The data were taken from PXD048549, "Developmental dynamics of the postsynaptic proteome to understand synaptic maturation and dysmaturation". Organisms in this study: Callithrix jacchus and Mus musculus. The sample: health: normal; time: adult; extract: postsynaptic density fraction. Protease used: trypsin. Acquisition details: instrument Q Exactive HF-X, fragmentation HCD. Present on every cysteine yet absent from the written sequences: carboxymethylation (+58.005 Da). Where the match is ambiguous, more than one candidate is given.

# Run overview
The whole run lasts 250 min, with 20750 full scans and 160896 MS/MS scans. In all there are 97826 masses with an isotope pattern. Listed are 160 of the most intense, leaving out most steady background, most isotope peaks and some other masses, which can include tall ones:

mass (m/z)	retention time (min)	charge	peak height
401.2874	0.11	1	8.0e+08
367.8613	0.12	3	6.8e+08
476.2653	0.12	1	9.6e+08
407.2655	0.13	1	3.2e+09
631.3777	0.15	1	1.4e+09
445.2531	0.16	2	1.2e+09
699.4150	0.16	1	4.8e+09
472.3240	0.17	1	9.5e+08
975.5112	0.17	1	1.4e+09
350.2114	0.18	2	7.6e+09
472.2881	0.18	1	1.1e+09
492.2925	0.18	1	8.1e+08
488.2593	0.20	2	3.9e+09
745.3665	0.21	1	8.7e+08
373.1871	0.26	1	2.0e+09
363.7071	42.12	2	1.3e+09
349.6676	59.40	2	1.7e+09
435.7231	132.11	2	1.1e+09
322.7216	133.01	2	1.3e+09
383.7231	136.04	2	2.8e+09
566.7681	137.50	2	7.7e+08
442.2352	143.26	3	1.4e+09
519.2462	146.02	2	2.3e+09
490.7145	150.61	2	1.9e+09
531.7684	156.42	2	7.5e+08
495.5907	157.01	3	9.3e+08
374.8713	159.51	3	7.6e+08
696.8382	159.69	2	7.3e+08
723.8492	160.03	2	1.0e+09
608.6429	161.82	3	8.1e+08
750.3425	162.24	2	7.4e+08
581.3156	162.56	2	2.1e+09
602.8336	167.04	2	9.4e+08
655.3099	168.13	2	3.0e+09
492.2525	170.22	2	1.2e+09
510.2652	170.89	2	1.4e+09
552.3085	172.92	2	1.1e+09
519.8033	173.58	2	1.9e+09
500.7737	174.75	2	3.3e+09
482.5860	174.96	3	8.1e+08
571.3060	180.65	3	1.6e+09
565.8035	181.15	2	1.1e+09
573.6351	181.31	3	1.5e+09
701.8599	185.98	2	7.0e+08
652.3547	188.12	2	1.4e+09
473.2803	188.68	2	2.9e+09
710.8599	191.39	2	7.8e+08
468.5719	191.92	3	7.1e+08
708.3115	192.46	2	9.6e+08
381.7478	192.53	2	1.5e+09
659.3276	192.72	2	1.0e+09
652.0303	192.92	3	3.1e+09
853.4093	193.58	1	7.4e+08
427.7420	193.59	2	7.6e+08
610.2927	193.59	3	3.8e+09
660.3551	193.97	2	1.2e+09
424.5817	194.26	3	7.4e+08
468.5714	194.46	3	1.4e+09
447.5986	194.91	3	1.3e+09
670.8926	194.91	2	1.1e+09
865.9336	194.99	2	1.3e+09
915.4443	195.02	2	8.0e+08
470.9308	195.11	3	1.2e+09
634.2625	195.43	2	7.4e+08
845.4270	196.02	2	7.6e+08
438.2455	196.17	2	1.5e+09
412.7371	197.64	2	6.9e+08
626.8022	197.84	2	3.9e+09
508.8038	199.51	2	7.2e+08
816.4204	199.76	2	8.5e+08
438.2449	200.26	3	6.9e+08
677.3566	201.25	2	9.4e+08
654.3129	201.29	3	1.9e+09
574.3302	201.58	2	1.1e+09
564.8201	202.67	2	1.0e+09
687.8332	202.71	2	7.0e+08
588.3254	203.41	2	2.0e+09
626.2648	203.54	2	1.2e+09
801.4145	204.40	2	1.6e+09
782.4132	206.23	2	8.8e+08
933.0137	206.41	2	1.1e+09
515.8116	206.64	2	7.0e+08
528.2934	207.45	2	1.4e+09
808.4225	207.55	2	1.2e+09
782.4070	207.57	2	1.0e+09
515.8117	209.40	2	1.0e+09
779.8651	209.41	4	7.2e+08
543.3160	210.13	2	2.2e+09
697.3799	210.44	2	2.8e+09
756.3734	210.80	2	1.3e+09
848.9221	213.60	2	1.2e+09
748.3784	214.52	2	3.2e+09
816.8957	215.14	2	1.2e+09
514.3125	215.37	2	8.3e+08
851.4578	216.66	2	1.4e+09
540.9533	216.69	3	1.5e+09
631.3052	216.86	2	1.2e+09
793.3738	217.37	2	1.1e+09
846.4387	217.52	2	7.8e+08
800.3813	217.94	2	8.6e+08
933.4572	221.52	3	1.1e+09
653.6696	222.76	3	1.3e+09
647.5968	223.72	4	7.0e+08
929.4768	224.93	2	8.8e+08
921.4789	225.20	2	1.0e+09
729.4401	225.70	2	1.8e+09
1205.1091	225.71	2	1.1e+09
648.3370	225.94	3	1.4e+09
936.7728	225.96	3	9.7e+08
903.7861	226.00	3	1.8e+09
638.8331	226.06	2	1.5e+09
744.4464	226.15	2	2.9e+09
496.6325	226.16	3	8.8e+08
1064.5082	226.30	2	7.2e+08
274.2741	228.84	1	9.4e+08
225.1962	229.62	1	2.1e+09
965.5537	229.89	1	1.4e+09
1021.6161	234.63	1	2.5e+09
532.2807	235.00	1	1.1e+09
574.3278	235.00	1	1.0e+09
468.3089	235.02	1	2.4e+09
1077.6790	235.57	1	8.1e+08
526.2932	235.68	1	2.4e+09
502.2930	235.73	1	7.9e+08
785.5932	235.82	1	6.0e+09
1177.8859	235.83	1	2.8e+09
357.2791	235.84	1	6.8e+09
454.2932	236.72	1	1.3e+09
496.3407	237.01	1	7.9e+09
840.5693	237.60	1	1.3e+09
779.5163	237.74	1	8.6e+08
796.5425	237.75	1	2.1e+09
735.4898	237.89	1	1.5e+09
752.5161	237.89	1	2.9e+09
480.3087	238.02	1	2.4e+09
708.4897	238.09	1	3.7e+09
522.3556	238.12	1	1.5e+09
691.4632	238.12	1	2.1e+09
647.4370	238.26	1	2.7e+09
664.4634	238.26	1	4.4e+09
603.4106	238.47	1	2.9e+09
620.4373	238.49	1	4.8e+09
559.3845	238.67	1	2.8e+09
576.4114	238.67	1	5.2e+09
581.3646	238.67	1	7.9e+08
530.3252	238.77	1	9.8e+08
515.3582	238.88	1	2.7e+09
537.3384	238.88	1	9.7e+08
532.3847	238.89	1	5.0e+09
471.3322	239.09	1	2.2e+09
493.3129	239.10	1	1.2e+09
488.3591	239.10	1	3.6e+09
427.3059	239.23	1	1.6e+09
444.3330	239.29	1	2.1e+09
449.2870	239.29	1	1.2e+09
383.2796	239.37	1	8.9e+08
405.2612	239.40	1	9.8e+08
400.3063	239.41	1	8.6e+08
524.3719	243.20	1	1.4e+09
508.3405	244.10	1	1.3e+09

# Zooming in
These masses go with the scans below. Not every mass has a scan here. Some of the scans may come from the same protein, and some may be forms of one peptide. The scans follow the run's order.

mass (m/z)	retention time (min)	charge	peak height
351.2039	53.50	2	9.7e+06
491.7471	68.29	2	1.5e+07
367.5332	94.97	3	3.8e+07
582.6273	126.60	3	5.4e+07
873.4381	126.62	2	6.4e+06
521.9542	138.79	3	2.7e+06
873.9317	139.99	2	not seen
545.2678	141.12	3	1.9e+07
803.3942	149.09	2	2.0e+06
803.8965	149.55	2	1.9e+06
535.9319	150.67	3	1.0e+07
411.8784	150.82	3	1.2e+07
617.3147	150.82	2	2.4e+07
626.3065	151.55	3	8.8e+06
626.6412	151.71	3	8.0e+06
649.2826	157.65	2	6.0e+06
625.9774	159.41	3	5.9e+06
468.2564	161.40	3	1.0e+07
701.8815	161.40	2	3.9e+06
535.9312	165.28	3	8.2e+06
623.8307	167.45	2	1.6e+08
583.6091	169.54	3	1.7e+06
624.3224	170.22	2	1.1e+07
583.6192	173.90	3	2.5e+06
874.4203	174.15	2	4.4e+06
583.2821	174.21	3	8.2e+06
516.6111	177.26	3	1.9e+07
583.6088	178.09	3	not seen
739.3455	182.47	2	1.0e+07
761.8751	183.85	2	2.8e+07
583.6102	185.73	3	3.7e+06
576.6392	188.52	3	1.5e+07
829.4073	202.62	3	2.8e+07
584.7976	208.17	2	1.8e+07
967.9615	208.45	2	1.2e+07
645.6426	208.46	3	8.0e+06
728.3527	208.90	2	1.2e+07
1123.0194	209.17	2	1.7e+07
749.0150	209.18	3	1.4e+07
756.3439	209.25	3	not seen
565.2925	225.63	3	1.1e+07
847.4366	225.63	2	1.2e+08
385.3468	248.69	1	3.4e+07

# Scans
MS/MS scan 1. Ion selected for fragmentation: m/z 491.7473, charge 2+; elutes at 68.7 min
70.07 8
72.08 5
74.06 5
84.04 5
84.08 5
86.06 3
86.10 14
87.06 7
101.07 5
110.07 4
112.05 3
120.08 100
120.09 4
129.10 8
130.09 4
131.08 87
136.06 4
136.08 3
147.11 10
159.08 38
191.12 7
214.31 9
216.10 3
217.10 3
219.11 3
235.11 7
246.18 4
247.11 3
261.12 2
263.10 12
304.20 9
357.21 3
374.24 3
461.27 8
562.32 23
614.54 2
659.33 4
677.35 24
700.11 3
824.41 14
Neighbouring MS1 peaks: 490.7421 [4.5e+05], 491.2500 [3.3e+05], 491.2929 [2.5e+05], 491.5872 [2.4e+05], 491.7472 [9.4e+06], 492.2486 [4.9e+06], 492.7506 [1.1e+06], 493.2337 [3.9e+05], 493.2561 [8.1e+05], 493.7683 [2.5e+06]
First choice: SAFDTSQVK (prob. 99%)
From: Spectrin alpha chain, non-erythrocytic 1 (SPTAN1, U3CBW2)
What each peak is: 72.08 immonium V | 74.06 immonium T | 84.04 immonium Q-NH3 | 84.08 immonium K-NH3 | 101.07 immonium Q | 120.08 immonium F | 129.10 y1-H2O | 130.09 y1-NH3 | 131.08 a2 | 147.11 y1 | 159.08 b2 | 191.12 internal-AF-CO | 216.10 internal-SQ | 219.11 internal-AF | 235.11 internal-FD-CO | 246.18 y2 | 263.10 internal-FD | 357.21 y3-NH3 | 374.24 y3 | 461.27 y4 | 562.32 y5 | 659.33 y6-H2O | 677.35 y6 | 824.41 y7

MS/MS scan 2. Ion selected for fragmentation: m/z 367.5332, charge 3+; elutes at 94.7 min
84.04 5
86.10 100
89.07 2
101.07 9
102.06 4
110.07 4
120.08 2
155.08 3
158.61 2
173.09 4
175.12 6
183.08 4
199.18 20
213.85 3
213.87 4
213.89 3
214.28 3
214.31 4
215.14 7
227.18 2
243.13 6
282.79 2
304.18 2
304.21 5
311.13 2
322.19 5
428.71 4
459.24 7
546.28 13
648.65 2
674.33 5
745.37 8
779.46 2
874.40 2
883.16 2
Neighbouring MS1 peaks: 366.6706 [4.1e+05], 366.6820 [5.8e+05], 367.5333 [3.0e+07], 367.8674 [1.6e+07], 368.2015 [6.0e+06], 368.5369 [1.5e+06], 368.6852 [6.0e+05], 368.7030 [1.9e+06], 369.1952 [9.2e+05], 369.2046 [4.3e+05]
First choice: LLEAQSHFR (prob. 99%)
From: Spectrin alpha chain, non-erythrocytic 1 (SPTAN1, U3CBW2)
What each peak is: 84.04 immonium E-H2O | 86.10 immonium L/I | 101.07 immonium Q | 102.06 immonium E | 110.07 immonium H | 120.08 immonium F | 175.12 y1 | 199.18 a2 | 215.14 internal-LE-CO | 227.18 b2 | 243.13 internal-LE | 304.18 y2-H2O | 322.19 y2 | 428.71 y7-H2O²⁺ | 459.24 y3 | 546.28 y4 | 674.33 y5 | 745.37 y6

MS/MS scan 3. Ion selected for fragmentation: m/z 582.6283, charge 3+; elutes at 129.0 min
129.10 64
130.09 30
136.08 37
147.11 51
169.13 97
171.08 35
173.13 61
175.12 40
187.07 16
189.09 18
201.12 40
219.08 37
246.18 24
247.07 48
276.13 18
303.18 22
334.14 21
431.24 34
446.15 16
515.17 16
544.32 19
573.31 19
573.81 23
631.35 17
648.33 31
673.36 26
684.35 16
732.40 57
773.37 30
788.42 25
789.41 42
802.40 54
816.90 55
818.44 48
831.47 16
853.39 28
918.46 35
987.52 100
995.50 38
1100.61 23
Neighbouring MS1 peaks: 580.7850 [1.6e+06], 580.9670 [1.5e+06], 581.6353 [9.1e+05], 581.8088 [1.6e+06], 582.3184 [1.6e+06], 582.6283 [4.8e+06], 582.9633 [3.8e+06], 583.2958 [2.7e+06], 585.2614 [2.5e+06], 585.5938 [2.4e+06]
First choice: LSDDNTIGKEEIQQR (prob. 99%)
From: Spectrin alpha chain, non-erythrocytic 1 (SPTAN1, U3CBW2)
What each peak is: 173.13 a2 | 175.12 y1 | 201.12 b2 | 303.18 y2 | 431.24 y3 | 446.15 internal-DDNT | 544.32 y4 | 673.36 y5 | 773.37 y13²⁺ | 802.40 y6 | 816.90 y14²⁺ | 987.52 y8 | 1100.61 y9

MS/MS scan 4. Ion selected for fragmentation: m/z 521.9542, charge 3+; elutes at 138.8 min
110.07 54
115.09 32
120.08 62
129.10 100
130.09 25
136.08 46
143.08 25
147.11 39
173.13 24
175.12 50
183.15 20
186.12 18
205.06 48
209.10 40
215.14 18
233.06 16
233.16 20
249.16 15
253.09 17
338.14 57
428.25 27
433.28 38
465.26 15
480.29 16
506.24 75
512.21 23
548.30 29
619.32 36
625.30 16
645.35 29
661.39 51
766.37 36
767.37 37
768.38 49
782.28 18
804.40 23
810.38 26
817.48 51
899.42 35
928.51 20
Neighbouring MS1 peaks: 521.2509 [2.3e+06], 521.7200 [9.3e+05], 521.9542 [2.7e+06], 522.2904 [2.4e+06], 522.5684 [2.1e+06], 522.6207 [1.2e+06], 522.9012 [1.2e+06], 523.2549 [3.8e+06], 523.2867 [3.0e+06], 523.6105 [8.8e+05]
First choice: AHEPAIQGVLDTGKK (prob. 99%)
From: Spectrin alpha chain, non-erythrocytic 1 (SPTAN1, U3CBW2)
What each peak is: 110.07 immonium H | 129.10 y1-H2O | 130.09 y1-NH3 | 147.11 y1 | 209.10 b2 | 338.14 b3 | 433.28 y4 | 506.24 b5 | 548.30 y5 | 619.32 b6 | 661.39 y6 | 804.40 b8 | 817.48 y8 | 928.51 y9-NH3

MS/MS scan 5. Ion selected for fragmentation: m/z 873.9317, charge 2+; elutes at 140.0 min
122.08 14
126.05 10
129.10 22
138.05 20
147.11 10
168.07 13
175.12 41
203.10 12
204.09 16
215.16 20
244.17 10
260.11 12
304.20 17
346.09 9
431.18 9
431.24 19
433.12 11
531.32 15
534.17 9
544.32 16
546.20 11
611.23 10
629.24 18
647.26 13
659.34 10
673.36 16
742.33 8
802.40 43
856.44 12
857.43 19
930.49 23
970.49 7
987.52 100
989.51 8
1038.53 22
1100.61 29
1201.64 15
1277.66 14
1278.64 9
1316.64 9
Against scan 3, this peptide measures about 0.99 Da heavier. The peaks in common include that scan's y1, y3, y4, y5, y6, y8 and y9.
First choice: LSDDN[Deamidated]TIGKEEIQQR (prob. 98%)
From: Spectrin alpha chain, non-erythrocytic 1 (SPTAN1, U3CBW2)
What each peak is: 175.12 y1 | 346.09 internal-DDN[Deamidated] | 431.18 b4 | 431.24 y3 | 433.12 internal-SDDN[Deamidated] | 544.32 y4 | 546.20 b5 | 629.24 b6-H2O | 647.26 b6 | 673.36 y5 | 742.33 b7-H2O | 802.40 y6 | 930.49 y7 | 970.49 y8-NH3 | 987.52 y8 | 1100.61 y9 | 1201.64 y10 | 1316.64 b12

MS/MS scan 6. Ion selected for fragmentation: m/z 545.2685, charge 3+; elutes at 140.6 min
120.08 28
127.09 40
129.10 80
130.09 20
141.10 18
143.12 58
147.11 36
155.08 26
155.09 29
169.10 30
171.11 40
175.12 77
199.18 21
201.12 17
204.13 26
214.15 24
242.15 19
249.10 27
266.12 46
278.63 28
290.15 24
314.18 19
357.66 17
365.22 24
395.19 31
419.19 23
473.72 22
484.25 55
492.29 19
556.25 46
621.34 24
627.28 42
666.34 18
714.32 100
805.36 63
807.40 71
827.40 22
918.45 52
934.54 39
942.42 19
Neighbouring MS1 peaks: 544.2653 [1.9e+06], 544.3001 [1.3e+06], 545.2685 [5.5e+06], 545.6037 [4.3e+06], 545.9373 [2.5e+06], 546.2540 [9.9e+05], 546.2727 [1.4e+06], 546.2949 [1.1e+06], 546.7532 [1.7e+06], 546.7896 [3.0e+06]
First choice: HQLLEADISAHEDR (prob. 99%)
From: Spectrin alpha chain, non-erythrocytic 1 (SPTAN1, U3CBW2)
What each peak is: 175.12 y1 | 201.12 internal-IS | 214.15 internal-QL-CO | 242.15 internal-QL | 249.10 b2-NH3 | 266.12 b2 | 278.63 y4²⁺ | 290.15 y2 | 357.66 y6²⁺ | 419.19 y3 | 492.29 b4 | 556.25 y4 | 621.34 b5 | 627.28 y5 | 714.32 y6 | 807.40 b7 | 827.40 y7 | 942.42 y8

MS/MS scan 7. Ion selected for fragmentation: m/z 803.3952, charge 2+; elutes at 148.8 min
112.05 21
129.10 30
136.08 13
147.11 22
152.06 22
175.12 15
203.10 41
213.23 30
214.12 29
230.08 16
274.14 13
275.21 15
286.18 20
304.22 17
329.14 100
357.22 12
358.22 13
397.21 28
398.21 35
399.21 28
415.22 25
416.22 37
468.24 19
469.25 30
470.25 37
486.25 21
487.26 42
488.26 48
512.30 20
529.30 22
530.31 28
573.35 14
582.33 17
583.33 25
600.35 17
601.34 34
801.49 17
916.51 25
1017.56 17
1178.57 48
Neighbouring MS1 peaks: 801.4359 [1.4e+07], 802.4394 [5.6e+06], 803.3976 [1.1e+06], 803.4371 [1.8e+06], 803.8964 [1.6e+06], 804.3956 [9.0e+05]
First choice: VNDVCTN[Deamidated]GQDLIKK (prob. 98%)
From: Spectrin alpha chain, non-erythrocytic 1 (SPTAN1, U3CBW2)
What each peak is: 129.10 y1-H2O | 147.11 y1 | 214.12 b2 | 275.21 y2 | 329.14 b3 | 801.49 y7 | 916.51 y8 | 1017.56 y9 | 1178.57 y10

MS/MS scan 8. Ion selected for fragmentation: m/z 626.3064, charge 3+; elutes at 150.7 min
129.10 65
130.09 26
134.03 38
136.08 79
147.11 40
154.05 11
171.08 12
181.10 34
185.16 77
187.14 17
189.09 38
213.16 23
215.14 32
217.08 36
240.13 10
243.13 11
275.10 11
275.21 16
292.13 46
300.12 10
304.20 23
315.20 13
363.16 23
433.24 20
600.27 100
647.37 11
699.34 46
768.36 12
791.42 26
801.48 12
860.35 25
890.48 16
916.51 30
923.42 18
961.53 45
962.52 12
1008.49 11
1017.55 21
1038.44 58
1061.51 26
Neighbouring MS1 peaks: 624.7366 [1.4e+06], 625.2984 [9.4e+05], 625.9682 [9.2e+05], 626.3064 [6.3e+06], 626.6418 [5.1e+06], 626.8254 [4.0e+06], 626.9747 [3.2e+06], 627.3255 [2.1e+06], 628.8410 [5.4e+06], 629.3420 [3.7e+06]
Relative to scan 7, this peptide measures about 271.12 Da heavier. The peaks in common include that scan's y1, y2, y7, y8 and y9. Shifted by that mass: scan 7's b3 to 600.27 (b5 here).
First choice: DRVNDVCTN[Deamidated]GQDLIKK (prob. 85%); else none of these (prob. 15%)
From: Spectrin alpha chain, non-erythrocytic 1 (SPTAN1, U3CBW2)
What each peak is: 129.10 y1-H2O | 130.09 y1-NH3 | 147.11 y1 | 275.21 y2 | 292.13 b5-NH3²⁺ | 600.27 b5 | 699.34 b6 | 801.48 y7 | 860.35 b7 | 916.51 y8 | 1017.55 y9

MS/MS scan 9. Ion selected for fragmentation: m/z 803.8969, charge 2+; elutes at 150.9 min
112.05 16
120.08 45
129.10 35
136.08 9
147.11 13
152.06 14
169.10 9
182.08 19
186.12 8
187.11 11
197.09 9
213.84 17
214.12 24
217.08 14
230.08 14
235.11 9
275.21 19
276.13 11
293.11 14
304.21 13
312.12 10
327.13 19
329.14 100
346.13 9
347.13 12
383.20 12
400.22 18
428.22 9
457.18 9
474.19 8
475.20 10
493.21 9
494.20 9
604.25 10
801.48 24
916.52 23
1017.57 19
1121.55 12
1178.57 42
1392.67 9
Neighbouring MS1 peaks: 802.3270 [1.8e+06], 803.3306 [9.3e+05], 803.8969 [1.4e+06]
First choice: VNDVCTN[Deamidated]GQDLIKK with an M+1 precursor (prob. 80%); else none of these (prob. 20%)
From: Spectrin alpha chain, non-erythrocytic 1 (SPTAN1, U3CBW2), if the peptide is right
What each peak is: 129.10 y1-H2O | 147.11 y1 | 186.12 a2 | 197.09 b2-NH3 | 214.12 b2 | 217.08 internal-TN[Deamidated] | 230.08 internal-ND | 275.21 y2 | 312.12 b3-NH3 | 329.14 b3 | 400.22 a4 | 428.22 b4 | 801.48 y7 | 916.52 y8 | 1017.57 y9 | 1178.57 y10 | 1392.67 y12

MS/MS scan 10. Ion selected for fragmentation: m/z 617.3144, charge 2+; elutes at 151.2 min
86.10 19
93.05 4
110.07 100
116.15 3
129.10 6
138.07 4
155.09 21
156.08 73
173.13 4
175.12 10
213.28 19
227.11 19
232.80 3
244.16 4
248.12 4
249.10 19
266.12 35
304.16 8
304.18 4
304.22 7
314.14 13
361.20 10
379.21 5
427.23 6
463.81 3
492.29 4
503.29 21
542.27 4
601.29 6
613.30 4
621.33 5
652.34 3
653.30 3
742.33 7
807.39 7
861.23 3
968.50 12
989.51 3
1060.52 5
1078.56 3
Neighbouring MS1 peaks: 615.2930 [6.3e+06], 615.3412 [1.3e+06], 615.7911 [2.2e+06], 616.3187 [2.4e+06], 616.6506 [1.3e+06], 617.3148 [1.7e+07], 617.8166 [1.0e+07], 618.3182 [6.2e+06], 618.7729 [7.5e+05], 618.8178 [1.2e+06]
Against scan 6, this peptide measures about 400.17 Da lighter. Shared peaks include that scan's b2, b4, b5 and b7. Shifted by that mass: scan 6's y4 to 156.08 (y1 here), y5 to 227.11 (y2 here), y6 to 314.14 (y3 here), y7 to 427.23 (y4 here).
First choice: HQLLEADISAH (prob. 99%)
From: Spectrin alpha chain, non-erythrocytic 1 (SPTAN1, U3CBW2)
What each peak is: 86.10 immonium L/I | 110.07 immonium H | 138.07 y1-H2O | 156.08 y1 | 227.11 y2 | 248.12 b2-H2O | 249.10 b2-NH3 | 266.12 b2 | 314.14 y3 | 361.20 b3-H2O | 379.21 b3 | 427.23 y4 | 492.29 b4 | 542.27 y5 | 613.30 y6 | 621.33 b5 | 742.33 y7 | 807.39 b7 | 968.50 y9 | 989.51 b9-H2O | 1060.52 b10-H2O | 1078.56 b10

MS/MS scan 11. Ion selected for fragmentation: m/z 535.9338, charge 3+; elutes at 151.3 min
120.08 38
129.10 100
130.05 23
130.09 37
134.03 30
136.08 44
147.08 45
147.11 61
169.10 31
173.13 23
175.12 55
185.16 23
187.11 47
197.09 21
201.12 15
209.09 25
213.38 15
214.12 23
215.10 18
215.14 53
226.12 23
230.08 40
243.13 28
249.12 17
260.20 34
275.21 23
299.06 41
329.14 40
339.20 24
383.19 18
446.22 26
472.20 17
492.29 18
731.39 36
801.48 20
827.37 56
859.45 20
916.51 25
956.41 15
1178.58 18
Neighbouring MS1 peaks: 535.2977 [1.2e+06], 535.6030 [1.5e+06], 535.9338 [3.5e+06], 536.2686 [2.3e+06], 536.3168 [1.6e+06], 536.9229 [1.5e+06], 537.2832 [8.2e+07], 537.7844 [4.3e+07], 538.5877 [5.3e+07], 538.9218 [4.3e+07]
The same neutral mass as scan 7, at another charge, but 2 min later. Recurring here: that scan's b2, b3, y1, y2, y7, y8 and y10.
First choice: VNDVCTN[Deamidated]GQDLIKK (prob. 98%)
From: Spectrin alpha chain, non-erythrocytic 1 (SPTAN1, U3CBW2)
What each peak is: 129.10 y1-H2O | 130.09 y1-NH3 | 147.11 y1 | 197.09 b2-NH3 | 214.12 b2 | 275.21 y2 | 329.14 b3 | 801.48 y7 | 916.51 y8 | 1178.58 y10

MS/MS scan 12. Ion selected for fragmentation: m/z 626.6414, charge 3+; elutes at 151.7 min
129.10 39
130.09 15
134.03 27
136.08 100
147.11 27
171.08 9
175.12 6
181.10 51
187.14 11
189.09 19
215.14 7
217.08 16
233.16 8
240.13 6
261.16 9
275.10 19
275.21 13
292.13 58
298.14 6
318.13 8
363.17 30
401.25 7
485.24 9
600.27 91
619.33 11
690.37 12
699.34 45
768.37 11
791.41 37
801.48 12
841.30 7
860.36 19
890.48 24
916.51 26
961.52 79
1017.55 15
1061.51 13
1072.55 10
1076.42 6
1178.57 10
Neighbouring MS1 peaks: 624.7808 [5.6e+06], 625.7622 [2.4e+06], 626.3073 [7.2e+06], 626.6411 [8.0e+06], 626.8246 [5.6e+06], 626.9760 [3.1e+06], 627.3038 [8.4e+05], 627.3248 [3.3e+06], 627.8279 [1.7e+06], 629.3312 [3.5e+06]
First choice: DRVNDVCTN[Deamidated]GQDLIKK with an M+1 precursor (prob. 90%)
From: Spectrin alpha chain, non-erythrocytic 1 (SPTAN1, U3CBW2)
What each peak is: 129.10 y1-H2O | 130.09 y1-NH3 | 147.11 y1 | 275.21 y2 | 292.13 b5-NH3²⁺ | 401.25 y7²⁺ | 485.24 b4 | 600.27 b5 | 699.34 b6 | 801.48 y7 | 860.36 b7 | 916.51 y8 | 1017.55 y9 | 1076.42 b9 | 1178.57 y10

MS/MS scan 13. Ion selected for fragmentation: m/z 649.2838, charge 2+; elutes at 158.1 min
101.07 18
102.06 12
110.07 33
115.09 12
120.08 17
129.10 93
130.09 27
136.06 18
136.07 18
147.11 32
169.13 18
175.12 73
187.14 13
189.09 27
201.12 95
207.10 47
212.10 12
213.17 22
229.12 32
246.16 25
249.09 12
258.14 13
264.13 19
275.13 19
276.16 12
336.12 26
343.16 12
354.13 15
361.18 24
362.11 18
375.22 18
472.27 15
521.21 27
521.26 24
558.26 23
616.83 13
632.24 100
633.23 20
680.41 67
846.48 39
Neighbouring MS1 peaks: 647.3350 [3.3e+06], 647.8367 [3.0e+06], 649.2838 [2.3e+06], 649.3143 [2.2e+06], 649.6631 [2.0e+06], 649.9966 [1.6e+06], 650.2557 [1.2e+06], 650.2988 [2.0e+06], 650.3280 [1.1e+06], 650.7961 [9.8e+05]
First choice: DLNSQADSLM[Oxidation]TS (prob. 80%); else none of these (prob. 20%)
From: Spectrin alpha chain, non-erythrocytic 1 (SPTAN1, U3CBW2), if the peptide is right
What each peak is: 101.07 immonium Q | 189.09 y2-H2O | 201.12 a2 | 207.10 y2 | 229.12 b2 | 336.12 y3-H2O | 343.16 b3 | 354.13 y3

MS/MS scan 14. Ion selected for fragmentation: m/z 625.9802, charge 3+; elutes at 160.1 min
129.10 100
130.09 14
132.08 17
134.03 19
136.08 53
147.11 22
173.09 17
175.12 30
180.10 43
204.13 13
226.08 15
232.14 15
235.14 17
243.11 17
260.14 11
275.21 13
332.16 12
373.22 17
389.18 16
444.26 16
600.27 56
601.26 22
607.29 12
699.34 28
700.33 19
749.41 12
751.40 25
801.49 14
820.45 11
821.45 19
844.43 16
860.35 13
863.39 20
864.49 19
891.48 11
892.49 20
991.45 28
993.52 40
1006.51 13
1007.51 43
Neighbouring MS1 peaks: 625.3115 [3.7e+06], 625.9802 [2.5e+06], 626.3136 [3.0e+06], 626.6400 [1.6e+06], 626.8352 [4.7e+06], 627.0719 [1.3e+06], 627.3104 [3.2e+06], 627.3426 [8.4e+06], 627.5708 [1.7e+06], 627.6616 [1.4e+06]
Against scan 8, this peptide measures about 0.98 Da lighter. Shared peaks include scan 8's b5, b6, b7, y1, y2 and y7.
First choice: DRVNDVCTNGQDLIKK (prob. 90%)
From: Spectrin alpha chain, non-erythrocytic 1 (SPTAN1, U3CBW2)
What each peak is: 129.10 y1-H2O | 130.09 y1-NH3 | 147.11 y1 | 275.21 y2 | 600.27 b5 | 699.34 b6 | 801.49 y7 | 860.35 b7

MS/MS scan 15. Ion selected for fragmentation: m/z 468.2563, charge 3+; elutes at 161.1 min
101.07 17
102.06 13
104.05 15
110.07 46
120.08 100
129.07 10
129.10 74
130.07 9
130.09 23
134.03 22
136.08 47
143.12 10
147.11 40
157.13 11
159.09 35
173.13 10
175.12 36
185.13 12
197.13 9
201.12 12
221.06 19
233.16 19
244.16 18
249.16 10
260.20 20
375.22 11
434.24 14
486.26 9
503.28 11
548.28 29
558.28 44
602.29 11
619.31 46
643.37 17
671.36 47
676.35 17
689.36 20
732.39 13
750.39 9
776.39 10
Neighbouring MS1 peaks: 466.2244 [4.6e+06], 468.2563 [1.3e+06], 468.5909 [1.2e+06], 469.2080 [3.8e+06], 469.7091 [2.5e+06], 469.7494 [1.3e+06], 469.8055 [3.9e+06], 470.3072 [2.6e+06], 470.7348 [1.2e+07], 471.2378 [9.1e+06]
First choice: RWSQLLANSATR (prob. 99%)
From: Spectrin alpha chain, non-erythrocytic 1 (SPTAN1, U3CBW2)
What each peak is: 101.07 immonium Q | 159.09 immonium W | 175.12 y1 | 434.24 y4 | 548.28 y5 | 558.28 b4 | 602.29 y6-NH3 | 619.31 y6 | 643.37 a5 | 671.36 b5 | 732.39 y7

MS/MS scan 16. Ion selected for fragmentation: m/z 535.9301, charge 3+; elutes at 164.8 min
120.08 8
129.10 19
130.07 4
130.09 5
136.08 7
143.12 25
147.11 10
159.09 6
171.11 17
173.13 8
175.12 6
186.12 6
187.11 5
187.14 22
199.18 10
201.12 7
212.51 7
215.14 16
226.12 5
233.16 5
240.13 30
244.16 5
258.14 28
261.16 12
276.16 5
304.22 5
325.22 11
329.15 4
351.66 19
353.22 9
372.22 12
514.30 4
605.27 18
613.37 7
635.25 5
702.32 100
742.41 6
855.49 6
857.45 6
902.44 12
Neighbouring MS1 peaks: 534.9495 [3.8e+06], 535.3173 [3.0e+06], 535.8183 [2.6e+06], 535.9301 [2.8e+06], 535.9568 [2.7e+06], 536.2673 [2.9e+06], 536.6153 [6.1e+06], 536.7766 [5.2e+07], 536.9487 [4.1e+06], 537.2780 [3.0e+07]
First choice: ELEAQRAGFGAEAEK (prob. 25%); else VNDVCTN[Deamidated]GQDLIKK (prob. 20%); else none of these (prob. 55%)
What each peak is (best match): 120.08 immonium F | 129.10 y1-H2O | 130.09 y1-NH3 | 147.11 y1 | 215.14 a2 | 258.14 y2-H2O | 276.16 y2

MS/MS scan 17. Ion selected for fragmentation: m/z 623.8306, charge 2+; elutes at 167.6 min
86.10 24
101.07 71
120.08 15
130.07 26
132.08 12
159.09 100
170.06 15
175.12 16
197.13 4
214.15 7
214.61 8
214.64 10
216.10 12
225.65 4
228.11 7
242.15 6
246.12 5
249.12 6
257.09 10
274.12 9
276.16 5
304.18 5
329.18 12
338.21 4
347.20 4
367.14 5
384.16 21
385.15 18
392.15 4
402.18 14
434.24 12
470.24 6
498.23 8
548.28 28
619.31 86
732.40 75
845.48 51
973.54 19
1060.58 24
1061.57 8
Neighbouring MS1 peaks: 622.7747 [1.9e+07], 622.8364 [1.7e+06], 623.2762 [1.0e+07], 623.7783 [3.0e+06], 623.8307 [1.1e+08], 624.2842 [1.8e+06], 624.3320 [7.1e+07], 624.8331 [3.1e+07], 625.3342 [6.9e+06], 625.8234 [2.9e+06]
Against scan 15, the neutral mass is about 156.10 Da lighter. The peaks in common include scan 15's y1, y4, y5, y6 and y7. Moved by the same mass: scan 15's b4 to 402.18 (b3 here).
First choice: WSQLLANSATR (prob. 99%)
From: Spectrin alpha chain, non-erythrocytic 1 (SPTAN1, U3CBW2)
What each peak is: 86.10 immonium L/I | 101.07 immonium Q | 159.09 immonium W | 175.12 y1 | 214.15 internal-QL-CO | 216.10 internal-SQ | 242.15 internal-QL | 246.12 a2 | 274.12 b2 | 276.16 y2 | 329.18 internal-SQL | 347.20 y3 | 384.16 b3-H2O | 385.15 b3-NH3 | 402.18 b3 | 434.24 y4 | 498.23 b4-NH3 | 548.28 y5 | 619.31 y6 | 732.40 y7 | 845.48 y8 | 973.54 y9 | 1060.58 y10

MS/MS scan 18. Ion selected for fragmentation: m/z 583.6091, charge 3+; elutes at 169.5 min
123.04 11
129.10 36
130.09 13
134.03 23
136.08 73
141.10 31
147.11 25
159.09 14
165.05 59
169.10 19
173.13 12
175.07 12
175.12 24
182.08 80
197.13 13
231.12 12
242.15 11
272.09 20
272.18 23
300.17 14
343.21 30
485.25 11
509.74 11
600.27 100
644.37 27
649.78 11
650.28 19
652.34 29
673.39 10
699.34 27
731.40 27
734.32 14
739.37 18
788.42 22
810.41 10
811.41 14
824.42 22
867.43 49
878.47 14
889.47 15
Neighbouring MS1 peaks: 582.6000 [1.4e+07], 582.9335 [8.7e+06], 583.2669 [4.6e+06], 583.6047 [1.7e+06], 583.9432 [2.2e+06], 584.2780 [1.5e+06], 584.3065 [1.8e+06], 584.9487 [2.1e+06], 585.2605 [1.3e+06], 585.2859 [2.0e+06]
Against scan 8, the neutral mass is about 128.09 Da lighter. The peaks in common include that scan's b5, b6 and y1. Shifted by that mass: scan 8's y7 to 673.39 (y6 here), y8 to 788.42 (y7 here), y9 to 889.47 (y8 here).
First choice: DRVNDVCTN[Deamidated]GQDLIK (prob. 99%)
From: Spectrin alpha chain, non-erythrocytic 1 (SPTAN1, U3CBW2)
What each peak is: 129.10 y1-H2O | 130.09 y1-NH3 | 147.11 y1 | 300.17 y5-NH3²⁺ | 343.21 a3 | 485.25 b4 | 600.27 b5 | 673.39 y6 | 699.34 b6 | 788.42 y7 | 889.47 y8

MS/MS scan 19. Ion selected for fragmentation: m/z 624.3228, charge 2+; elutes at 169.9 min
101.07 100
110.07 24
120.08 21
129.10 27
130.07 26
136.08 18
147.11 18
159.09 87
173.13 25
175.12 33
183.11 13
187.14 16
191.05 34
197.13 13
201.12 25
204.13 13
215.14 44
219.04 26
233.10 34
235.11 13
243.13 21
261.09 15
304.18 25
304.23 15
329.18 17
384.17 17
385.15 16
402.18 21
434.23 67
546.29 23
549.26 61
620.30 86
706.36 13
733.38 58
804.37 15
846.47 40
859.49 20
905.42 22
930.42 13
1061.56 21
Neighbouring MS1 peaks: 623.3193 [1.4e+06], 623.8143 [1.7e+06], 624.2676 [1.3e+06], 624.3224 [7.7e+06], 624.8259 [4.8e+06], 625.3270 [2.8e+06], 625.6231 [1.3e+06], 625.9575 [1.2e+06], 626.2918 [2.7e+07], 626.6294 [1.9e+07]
Against scan 17, the neutral mass is about 0.98 Da heavier. Shared peaks include scan 17's b3, y1 and y4. Moved by the same mass: scan 17's y5 to 549.26, y6 to 620.30, y7 to 733.38, y8 to 846.47, y10 to 1061.56.
First choice: WSQLLAN[Deamidated]SATR (prob. 99%)
From: Spectrin alpha chain, non-erythrocytic 1 (SPTAN1, U3CBW2)
What each peak is: 101.07 immonium Q | 159.09 immonium W | 175.12 y1 | 329.18 internal-SQL | 384.17 b3-H2O | 385.15 b3-NH3 | 402.18 b3 | 434.23 y4 | 549.26 y5 | 620.30 y6 | 733.38 y7 | 846.47 y8 | 1061.56 y10

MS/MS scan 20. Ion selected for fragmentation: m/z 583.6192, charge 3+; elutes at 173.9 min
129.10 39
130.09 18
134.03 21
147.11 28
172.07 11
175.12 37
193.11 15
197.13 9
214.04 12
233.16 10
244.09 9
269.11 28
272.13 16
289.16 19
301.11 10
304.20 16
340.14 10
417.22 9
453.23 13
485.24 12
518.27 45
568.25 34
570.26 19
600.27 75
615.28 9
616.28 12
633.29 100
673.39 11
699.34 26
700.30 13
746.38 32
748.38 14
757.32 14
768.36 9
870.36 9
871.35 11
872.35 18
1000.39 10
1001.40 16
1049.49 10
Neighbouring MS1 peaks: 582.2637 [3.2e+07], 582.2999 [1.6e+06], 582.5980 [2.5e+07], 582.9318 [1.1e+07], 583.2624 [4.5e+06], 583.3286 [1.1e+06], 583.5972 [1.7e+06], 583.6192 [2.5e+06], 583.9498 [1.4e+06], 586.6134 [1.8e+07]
First choice: DRVNDVCTNGQDLIK with an M+1 precursor (prob. 90%)
From: Spectrin alpha chain, non-erythrocytic 1 (SPTAN1, U3CBW2)
What each peak is: 129.10 y1-H2O | 130.09 y1-NH3 | 147.11 y1 | 272.13 b2 | 301.11 internal-GQD | 485.24 b4 | 600.27 b5 | 673.39 y6 | 699.34 b6 | 1049.49 y9

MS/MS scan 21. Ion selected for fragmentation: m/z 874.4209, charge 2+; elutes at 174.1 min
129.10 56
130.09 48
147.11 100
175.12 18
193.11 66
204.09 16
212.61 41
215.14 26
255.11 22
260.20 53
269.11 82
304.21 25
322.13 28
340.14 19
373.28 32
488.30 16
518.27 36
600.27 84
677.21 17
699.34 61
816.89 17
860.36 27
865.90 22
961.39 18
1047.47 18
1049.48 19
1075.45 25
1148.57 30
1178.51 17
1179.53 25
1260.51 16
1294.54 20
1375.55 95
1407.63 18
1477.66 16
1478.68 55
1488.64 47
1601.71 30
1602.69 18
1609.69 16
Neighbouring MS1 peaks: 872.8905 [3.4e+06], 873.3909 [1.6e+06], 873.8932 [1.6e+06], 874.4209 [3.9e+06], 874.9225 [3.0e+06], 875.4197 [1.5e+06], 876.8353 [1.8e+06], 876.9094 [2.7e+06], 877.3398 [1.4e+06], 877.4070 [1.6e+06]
Relative to scan 18, the neutral mass is about 0.98 Da lighter. Shared peaks include that scan's b5, b6 and y1.
First choice: DRVNDVCTNGQDLIK (prob. 99%)
From: Spectrin alpha chain, non-erythrocytic 1 (SPTAN1, U3CBW2)
What each peak is: 129.10 y1-H2O | 130.09 y1-NH3 | 147.11 y1 | 255.11 b2-NH3 | 260.20 y2 | 373.28 y3 | 488.30 y4 | 600.27 b5 | 699.34 b6 | 816.89 y14²⁺ | 860.36 b7 | 865.90 p-NH3²⁺ | 961.39 b8 | 1049.48 y9 | 1075.45 b9 | 1148.57 y10 | 1260.51 b11 | 1375.55 b12 | 1488.64 b13 | 1601.71 b14

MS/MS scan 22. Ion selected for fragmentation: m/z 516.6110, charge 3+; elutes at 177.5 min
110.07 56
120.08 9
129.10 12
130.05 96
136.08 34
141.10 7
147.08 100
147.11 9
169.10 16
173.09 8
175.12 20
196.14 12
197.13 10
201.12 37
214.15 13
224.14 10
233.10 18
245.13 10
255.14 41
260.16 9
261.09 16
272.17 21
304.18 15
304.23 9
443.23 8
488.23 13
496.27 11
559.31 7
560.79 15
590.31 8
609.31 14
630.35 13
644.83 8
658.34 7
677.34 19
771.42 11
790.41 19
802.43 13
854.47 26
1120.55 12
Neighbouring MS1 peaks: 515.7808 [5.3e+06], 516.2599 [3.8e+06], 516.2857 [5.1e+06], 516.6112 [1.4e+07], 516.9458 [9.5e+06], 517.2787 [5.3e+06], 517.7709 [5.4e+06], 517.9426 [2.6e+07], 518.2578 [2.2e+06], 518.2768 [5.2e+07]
First choice: RLEAELAAHEPAIQ (prob. 90%)
From: Spectrin alpha chain, non-erythrocytic 1 (SPTAN1, U3CBW2)
What each peak is: 110.07 immonium H | 130.05 y1-NH3 | 141.10 internal-PA-CO | 147.08 y1 | 169.10 internal-PA | 260.16 y2 | 496.27 b9²⁺ | 560.79 b10²⁺ | 609.31 b11²⁺ | 644.83 b12²⁺ | 854.47 b8

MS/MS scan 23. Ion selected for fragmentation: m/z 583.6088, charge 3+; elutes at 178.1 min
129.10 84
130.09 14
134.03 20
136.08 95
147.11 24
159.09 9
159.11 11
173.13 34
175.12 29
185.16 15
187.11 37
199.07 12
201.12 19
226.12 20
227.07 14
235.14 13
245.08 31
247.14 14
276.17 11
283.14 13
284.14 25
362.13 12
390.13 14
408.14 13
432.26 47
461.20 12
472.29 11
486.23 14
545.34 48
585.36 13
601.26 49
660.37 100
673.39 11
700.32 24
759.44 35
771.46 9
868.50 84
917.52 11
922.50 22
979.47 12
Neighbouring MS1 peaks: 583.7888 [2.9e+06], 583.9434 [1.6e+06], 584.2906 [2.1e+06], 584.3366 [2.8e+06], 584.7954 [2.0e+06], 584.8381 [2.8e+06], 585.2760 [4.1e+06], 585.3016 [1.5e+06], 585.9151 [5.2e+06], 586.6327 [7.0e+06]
Compared with scan 21, this peptide measures about 0.98 Da heavier. Shared peaks include that scan's y1. Shifted by that mass: that scan's b5 to 601.26, b6 to 700.32.
First choice: DRVN[Deamidated]DVCTNGQDLIK (prob. 85%); else none of these (prob. 15%)
From: Spectrin alpha chain, non-erythrocytic 1 (SPTAN1, U3CBW2)
What each peak is: 129.10 y1-H2O | 130.09 y1-NH3 | 147.11 y1 | 486.23 b4 | 601.26 b5 | 673.39 y6 | 700.32 b6

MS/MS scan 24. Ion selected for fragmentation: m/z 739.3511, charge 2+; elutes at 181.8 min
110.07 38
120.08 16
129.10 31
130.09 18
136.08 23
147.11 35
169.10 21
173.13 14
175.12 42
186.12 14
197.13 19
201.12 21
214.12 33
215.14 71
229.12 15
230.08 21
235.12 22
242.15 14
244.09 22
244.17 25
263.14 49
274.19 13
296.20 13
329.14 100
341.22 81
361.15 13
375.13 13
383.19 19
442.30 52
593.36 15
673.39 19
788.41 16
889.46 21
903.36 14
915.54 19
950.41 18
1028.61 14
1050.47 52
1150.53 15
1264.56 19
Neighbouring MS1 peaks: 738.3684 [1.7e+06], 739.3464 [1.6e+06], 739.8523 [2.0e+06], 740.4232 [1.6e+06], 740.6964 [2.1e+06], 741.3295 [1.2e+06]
Against scan 7, the neutral mass is about 128.09 Da lighter. Recurring here: scan 7's b2, b3 and y1. Shifted by that mass: that scan's y7 to 673.39 (y6 here), y8 to 788.41 (y7 here), y9 to 889.46 (y8 here), y10 to 1050.47 (y9 here).
First choice: VNDVCTN[Deamidated]GQDLIK (prob. 90%)
From: Spectrin alpha chain, non-erythrocytic 1 (SPTAN1, U3CBW2)
What each peak is: 129.10 y1-H2O | 130.09 y1-NH3 | 147.11 y1 | 186.12 a2 | 214.12 b2 | 329.14 b3 | 673.39 y6 | 788.41 y7 | 889.46 y8 | 1050.47 y9 | 1264.56 y11

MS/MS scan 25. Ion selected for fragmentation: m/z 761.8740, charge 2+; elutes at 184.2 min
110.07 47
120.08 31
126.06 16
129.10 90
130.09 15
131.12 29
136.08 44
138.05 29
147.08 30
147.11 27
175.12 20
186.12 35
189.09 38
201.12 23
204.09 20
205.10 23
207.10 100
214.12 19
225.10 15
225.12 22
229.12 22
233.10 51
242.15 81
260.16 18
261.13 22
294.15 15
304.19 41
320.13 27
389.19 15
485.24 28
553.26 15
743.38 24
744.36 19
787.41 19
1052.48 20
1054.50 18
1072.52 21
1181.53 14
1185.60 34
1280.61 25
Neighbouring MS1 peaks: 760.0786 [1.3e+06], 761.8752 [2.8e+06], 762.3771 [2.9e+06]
First choice: LQVELEQEYQDK with an M+1 precursor (prob. 85%); else none of these (prob. 15%)
From: 1-phosphatidylinositol 4,5-bisphosphate phosphodiesterase (PLCB1, U3EKX0)
What each peak is: 129.10 y1-H2O | 130.09 y1-NH3 | 136.08 immonium Y | 147.11 y1 | 225.12 b2-NH3 | 242.15 b2 | 553.26 y4 | 1052.48 y8 | 1181.53 y9 | 1280.61 y10

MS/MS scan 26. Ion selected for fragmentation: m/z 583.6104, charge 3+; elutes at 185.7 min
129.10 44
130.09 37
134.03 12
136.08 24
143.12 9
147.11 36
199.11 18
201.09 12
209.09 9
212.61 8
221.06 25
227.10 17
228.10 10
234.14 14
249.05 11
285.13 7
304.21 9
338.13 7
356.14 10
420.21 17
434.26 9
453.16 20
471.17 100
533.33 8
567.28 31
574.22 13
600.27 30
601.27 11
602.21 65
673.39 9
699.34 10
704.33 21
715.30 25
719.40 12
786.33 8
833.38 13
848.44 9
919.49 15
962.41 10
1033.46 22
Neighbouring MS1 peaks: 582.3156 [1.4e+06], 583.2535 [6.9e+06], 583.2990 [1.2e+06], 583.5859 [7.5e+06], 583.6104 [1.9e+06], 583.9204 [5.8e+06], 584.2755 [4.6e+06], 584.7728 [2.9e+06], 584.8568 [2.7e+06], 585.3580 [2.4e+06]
The same precursor as scan 18, but 16 min later. Shared peaks include scan 18's b5, b6, y1 and y6.
First choice: DRVNDVCTN[Deamidated]GQDLIK (prob. 85%); else none of these (prob. 15%)
From: Spectrin alpha chain, non-erythrocytic 1 (SPTAN1, U3CBW2)
What each peak is: 129.10 y1-H2O | 130.09 y1-NH3 | 147.11 y1 | 600.27 b5 | 673.39 y6 | 699.34 b6 | 1033.46 y9-NH3

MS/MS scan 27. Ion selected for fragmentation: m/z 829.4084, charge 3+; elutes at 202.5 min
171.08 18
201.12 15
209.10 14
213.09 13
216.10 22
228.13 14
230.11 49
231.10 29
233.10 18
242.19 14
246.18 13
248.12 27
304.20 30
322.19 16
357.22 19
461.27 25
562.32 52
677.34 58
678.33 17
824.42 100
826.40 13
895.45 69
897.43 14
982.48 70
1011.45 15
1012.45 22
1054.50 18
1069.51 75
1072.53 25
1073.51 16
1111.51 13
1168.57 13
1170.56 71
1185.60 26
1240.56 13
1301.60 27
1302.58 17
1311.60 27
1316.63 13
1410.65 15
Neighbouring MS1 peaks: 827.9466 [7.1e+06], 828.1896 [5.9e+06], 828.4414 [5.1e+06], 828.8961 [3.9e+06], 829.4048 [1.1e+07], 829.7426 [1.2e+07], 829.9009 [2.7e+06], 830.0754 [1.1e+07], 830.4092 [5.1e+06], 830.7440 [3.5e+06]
Compared with scan 1, this peptide measures about 1503.72 Da heavier. Shared peaks include scan 1's y2, y4, y5, y6 and y7.
First choice: LKDLNSQADSLMTSSAFDTSQVK (prob. 99%)
From: Spectrin alpha chain, non-erythrocytic 1 (SPTAN1, U3CBW2)
What each peak is: 201.12 internal-SL | 216.10 internal-SQ | 228.13 internal-LN | 233.10 internal-MT | 242.19 b2 | 246.18 y2 | 357.22 b3 | 461.27 y4 | 562.32 y5 | 677.34 y6 | 824.42 y7 | 895.45 y8 | 982.48 y9 | 1054.50 b10-H2O | 1069.51 y10 | 1072.53 b10 | 1168.57 b11-NH3 | 1170.56 y11 | 1185.60 b11 | 1301.60 y12

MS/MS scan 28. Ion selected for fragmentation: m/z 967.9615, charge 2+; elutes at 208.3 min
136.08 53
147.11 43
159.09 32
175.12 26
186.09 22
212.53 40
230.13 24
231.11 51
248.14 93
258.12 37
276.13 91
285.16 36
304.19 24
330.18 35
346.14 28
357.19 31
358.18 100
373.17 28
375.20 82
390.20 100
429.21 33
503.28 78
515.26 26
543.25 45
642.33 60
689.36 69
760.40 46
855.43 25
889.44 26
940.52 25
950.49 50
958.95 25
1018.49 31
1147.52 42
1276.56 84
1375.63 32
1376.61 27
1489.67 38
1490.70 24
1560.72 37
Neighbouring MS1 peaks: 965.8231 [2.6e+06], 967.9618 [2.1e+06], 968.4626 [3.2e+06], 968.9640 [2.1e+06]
First choice: QFVANVEEEEAWINEK (prob. 99%)
From: Spectrin alpha chain, non-erythrocytic 1 (SPTAN1, U3CBW2)
What each peak is: 147.11 y1 | 159.09 immonium W | 248.14 a2 | 258.12 b2-H2O | 276.13 b2 | 285.16 internal-VAN | 357.19 b3-H2O | 358.18 b3-NH3 | 373.17 y3-NH3 | 375.20 b3 | 390.20 y3 | 429.21 b4-NH3 | 503.28 y4 | 543.25 b5-NH3 | 642.33 b6-NH3 | 689.36 y5 | 760.40 y6 | 889.44 y7 | 958.95 p-H2O²⁺ | 1018.49 y8 | 1147.52 y9 | 1276.56 y10 | 1375.63 y11 | 1489.67 y12 | 1560.72 y13

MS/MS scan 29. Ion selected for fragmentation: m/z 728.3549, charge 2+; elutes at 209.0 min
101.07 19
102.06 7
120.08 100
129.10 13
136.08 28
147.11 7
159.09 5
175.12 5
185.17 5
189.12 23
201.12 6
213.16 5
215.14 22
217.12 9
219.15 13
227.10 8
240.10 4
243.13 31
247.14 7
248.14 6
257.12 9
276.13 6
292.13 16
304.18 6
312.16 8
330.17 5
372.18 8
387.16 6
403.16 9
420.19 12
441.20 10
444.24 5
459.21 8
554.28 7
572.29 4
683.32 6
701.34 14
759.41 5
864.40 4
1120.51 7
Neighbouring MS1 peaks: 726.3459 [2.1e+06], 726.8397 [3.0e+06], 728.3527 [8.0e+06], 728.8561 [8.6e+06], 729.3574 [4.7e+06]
First choice: LEESLEYQQFVA (prob. 99%)
From: Spectrin alpha chain, non-erythrocytic 1 (SPTAN1, U3CBW2)
What each peak is: 101.07 immonium Q | 102.06 immonium E | 120.08 immonium F | 136.08 immonium Y | 189.12 y2 | 201.12 internal-SL | 215.14 a2 | 219.15 internal-FV-CO | 243.13 b2 | 247.14 internal-FV | 248.14 internal-QF-CO | 257.12 internal-QQ | 276.13 internal-QF | 292.13 internal-YQ | 312.16 internal-ESL-H2O | 330.17 internal-ESL | 372.18 b3 | 420.19 internal-YQQ | 441.20 b4-H2O | 459.21 b4 | 554.28 b5-H2O | 572.29 b5 | 683.32 b6-H2O | 701.34 b6 | 864.40 b7 | 1120.51 b9

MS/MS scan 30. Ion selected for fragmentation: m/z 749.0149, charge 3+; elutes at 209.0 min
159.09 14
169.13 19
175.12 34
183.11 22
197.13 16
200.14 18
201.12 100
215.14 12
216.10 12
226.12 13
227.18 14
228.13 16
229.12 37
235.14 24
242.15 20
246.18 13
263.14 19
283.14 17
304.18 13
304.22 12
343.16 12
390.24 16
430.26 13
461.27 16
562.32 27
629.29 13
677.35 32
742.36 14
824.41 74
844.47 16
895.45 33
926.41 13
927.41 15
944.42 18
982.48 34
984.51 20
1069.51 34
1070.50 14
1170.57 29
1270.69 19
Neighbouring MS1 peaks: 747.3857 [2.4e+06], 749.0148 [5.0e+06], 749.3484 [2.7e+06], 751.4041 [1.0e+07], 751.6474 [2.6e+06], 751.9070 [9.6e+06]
Compared with scan 27, the neutral mass is about 241.18 Da lighter. Recurring here: that scan's y4, y5, y6, y7, y8, y9, y10 and y11. Shifted by that mass: that scan's b11 to 944.42 (b9 here).
First choice: DLNSQADSLMTSSAFDTSQVK (prob. 99%)
From: Spectrin alpha chain, non-erythrocytic 1 (SPTAN1, U3CBW2)
What each peak is: 200.14 internal-LN-CO | 201.12 a2 | 216.10 internal-SQ | 228.13 internal-LN | 229.12 b2 | 246.18 y2 | 343.16 b3 | 461.27 y4 | 562.32 y5 | 629.29 b6 | 677.35 y6 | 742.36 y14-H2O²⁺ | 824.41 y7 | 895.45 y8 | 926.41 b9-H2O | 927.41 b9-NH3 | 944.42 b9 | 982.48 y9 | 1069.51 y10 | 1170.57 y11

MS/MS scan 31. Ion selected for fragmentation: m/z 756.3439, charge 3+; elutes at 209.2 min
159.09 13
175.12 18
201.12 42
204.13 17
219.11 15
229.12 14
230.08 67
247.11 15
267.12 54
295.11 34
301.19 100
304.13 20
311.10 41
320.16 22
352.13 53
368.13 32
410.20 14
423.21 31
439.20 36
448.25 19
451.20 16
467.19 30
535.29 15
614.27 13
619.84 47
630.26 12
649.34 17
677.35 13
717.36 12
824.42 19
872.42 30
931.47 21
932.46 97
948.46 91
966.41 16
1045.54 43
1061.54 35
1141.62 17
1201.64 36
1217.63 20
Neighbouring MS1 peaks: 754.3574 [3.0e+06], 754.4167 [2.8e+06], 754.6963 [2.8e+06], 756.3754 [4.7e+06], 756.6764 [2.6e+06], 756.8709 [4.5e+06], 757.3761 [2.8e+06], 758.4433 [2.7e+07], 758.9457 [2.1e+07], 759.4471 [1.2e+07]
First choice: DLNSQADSLMTSSAFDTSQVK with a sodium ion in place of a proton (+21.982 Da); the site is not settled (prob. 40%); else none of these (prob. 60%)
From: Spectrin alpha chain, non-erythrocytic 1 (SPTAN1, U3CBW2), if the peptide is right
What each peak is: 201.12 a2 | 229.12 b2 | 677.35 y6 | 824.42 y7 | 966.41 b9

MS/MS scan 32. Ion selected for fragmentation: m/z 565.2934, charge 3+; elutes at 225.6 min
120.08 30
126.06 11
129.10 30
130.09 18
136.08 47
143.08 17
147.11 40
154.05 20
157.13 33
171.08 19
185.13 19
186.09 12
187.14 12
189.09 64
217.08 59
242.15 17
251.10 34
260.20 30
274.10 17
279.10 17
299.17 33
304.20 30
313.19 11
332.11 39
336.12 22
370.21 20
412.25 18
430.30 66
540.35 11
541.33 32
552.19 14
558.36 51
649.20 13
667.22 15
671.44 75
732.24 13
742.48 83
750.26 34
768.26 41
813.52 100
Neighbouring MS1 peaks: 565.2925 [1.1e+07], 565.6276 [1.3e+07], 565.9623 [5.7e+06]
First choice: SEDYGDTLAAIQGLLK (prob. 99%)
From: Spectrin alpha chain, non-erythrocytic 1 (SPTAN1, U3CBW2)
What each peak is: 129.10 y1-H2O | 130.09 y1-NH3 | 136.08 immonium Y | 143.08 internal-AA | 147.11 y1 | 157.13 internal-LA-CO | 185.13 internal-LA | 186.09 internal-QG | 187.14 y3²⁺ | 189.09 a2 | 217.08 b2 | 242.15 internal-IQ | 251.10 internal-DY-CO | 260.20 y2 | 274.10 internal-GDT | 279.10 internal-DY | 299.17 internal-IQG | 313.19 internal-AIQ | 332.11 b3 | 336.12 internal-DYG | 370.21 internal-AIQG | 412.25 internal-IQGL | 430.30 y4 | 541.33 y5-NH3 | 552.19 b5 | 558.36 y5 | 649.20 b6-H2O | 667.22 b6 | 671.44 y6 | 742.48 y7 | 750.26 b7-H2O | 768.26 b7 | 813.52 y8

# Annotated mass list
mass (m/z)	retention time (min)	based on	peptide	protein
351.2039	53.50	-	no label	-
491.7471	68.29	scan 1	SAFDTSQVK	SPTAN1
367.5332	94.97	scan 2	LLEAQSHFR	SPTAN1
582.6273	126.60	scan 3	LSDDNTIGKEEIQQR	SPTAN1
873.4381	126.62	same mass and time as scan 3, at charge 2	LSDDNTIGKEEIQQR	SPTAN1
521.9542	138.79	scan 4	AHEPAIQGVLDTGKK	SPTAN1
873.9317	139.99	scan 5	LSDDN[Deamidated]TIGKEEIQQR	SPTAN1
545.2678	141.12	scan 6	HQLLEADISAHEDR	SPTAN1
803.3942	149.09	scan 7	VNDVCTN[Deamidated]GQDLIKK	SPTAN1
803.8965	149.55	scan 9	VNDVCTN[Deamidated]GQDLIKK with an M+1 precursor (uncertain)	SPTAN1, if the peptide is right
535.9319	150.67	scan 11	VNDVCTN[Deamidated]GQDLIKK	SPTAN1
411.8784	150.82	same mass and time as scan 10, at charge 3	HQLLEADISAH	SPTAN1
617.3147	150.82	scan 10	HQLLEADISAH	SPTAN1
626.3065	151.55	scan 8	DRVNDVCTN[Deamidated]GQDLIKK	SPTAN1
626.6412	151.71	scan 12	DRVNDVCTN[Deamidated]GQDLIKK with an M+1 precursor	SPTAN1
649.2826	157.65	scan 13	DLNSQADSLM[Oxidation]TS (uncertain)	SPTAN1, if the peptide is right
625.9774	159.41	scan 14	DRVNDVCTNGQDLIKK	SPTAN1
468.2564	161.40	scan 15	RWSQLLANSATR	SPTAN1
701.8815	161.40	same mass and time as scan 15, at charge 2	RWSQLLANSATR	SPTAN1
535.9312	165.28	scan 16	ELEAQRAGFGAEAEK (only a guess)	-
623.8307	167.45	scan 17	WSQLLANSATR	SPTAN1
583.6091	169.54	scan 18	DRVNDVCTN[Deamidated]GQDLIK	SPTAN1
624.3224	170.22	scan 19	WSQLLAN[Deamidated]SATR	SPTAN1
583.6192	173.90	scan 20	DRVNDVCTNGQDLIK with an M+1 precursor	SPTAN1
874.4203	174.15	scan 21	DRVNDVCTNGQDLIK	SPTAN1
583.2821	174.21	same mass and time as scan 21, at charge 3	DRVNDVCTNGQDLIK	SPTAN1
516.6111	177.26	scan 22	RLEAELAAHEPAIQ	SPTAN1
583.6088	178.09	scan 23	DRVN[Deamidated]DVCTNGQDLIK	SPTAN1
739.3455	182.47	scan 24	VNDVCTN[Deamidated]GQDLIK	SPTAN1
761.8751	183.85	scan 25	LQVELEQEYQDK with an M+1 precursor	PLCB1
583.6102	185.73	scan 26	DRVNDVCTN[Deamidated]GQDLIK	SPTAN1
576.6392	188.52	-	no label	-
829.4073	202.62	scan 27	LKDLNSQADSLMTSSAFDTSQVK	SPTAN1
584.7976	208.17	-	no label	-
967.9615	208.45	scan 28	QFVANVEEEEAWINEK	SPTAN1
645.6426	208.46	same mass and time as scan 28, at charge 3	QFVANVEEEEAWINEK	SPTAN1
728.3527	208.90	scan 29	LEESLEYQQFVA	SPTAN1
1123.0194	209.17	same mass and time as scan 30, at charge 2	DLNSQADSLMTSSAFDTSQVK	SPTAN1
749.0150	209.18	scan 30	DLNSQADSLMTSSAFDTSQVK	SPTAN1
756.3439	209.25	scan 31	DLNSQADSLMTSSAFDTSQVK with a sodium ion in place of a proton (+21.982 Da); the site is not settled (only a guess)	SPTAN1, if the peptide is right
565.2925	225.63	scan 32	SEDYGDTLAAIQGLLK	SPTAN1
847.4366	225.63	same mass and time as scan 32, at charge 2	SEDYGDTLAAIQGLLK	SPTAN1
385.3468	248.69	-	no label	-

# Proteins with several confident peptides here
- Scans 1, 2, 3, 4, 5, 6, 7, 8, 10, 11, 12, 14, 15, 17, 18, 19, 20, 21, 22, 23, 24, 26, 27, 28, 29, 30 and 32: 18 peptides of Spectrin alpha chain, non-erythrocytic 1 (SPTAN1, U3CBW2). These scans cover residues 1705-1741, 1813-1849, 1871-1894, 1900-1915, 1929-1944, 2069-2080 and 2084-2092 of its 2477 residues. Scans 9, 13 and 31 may belong here too.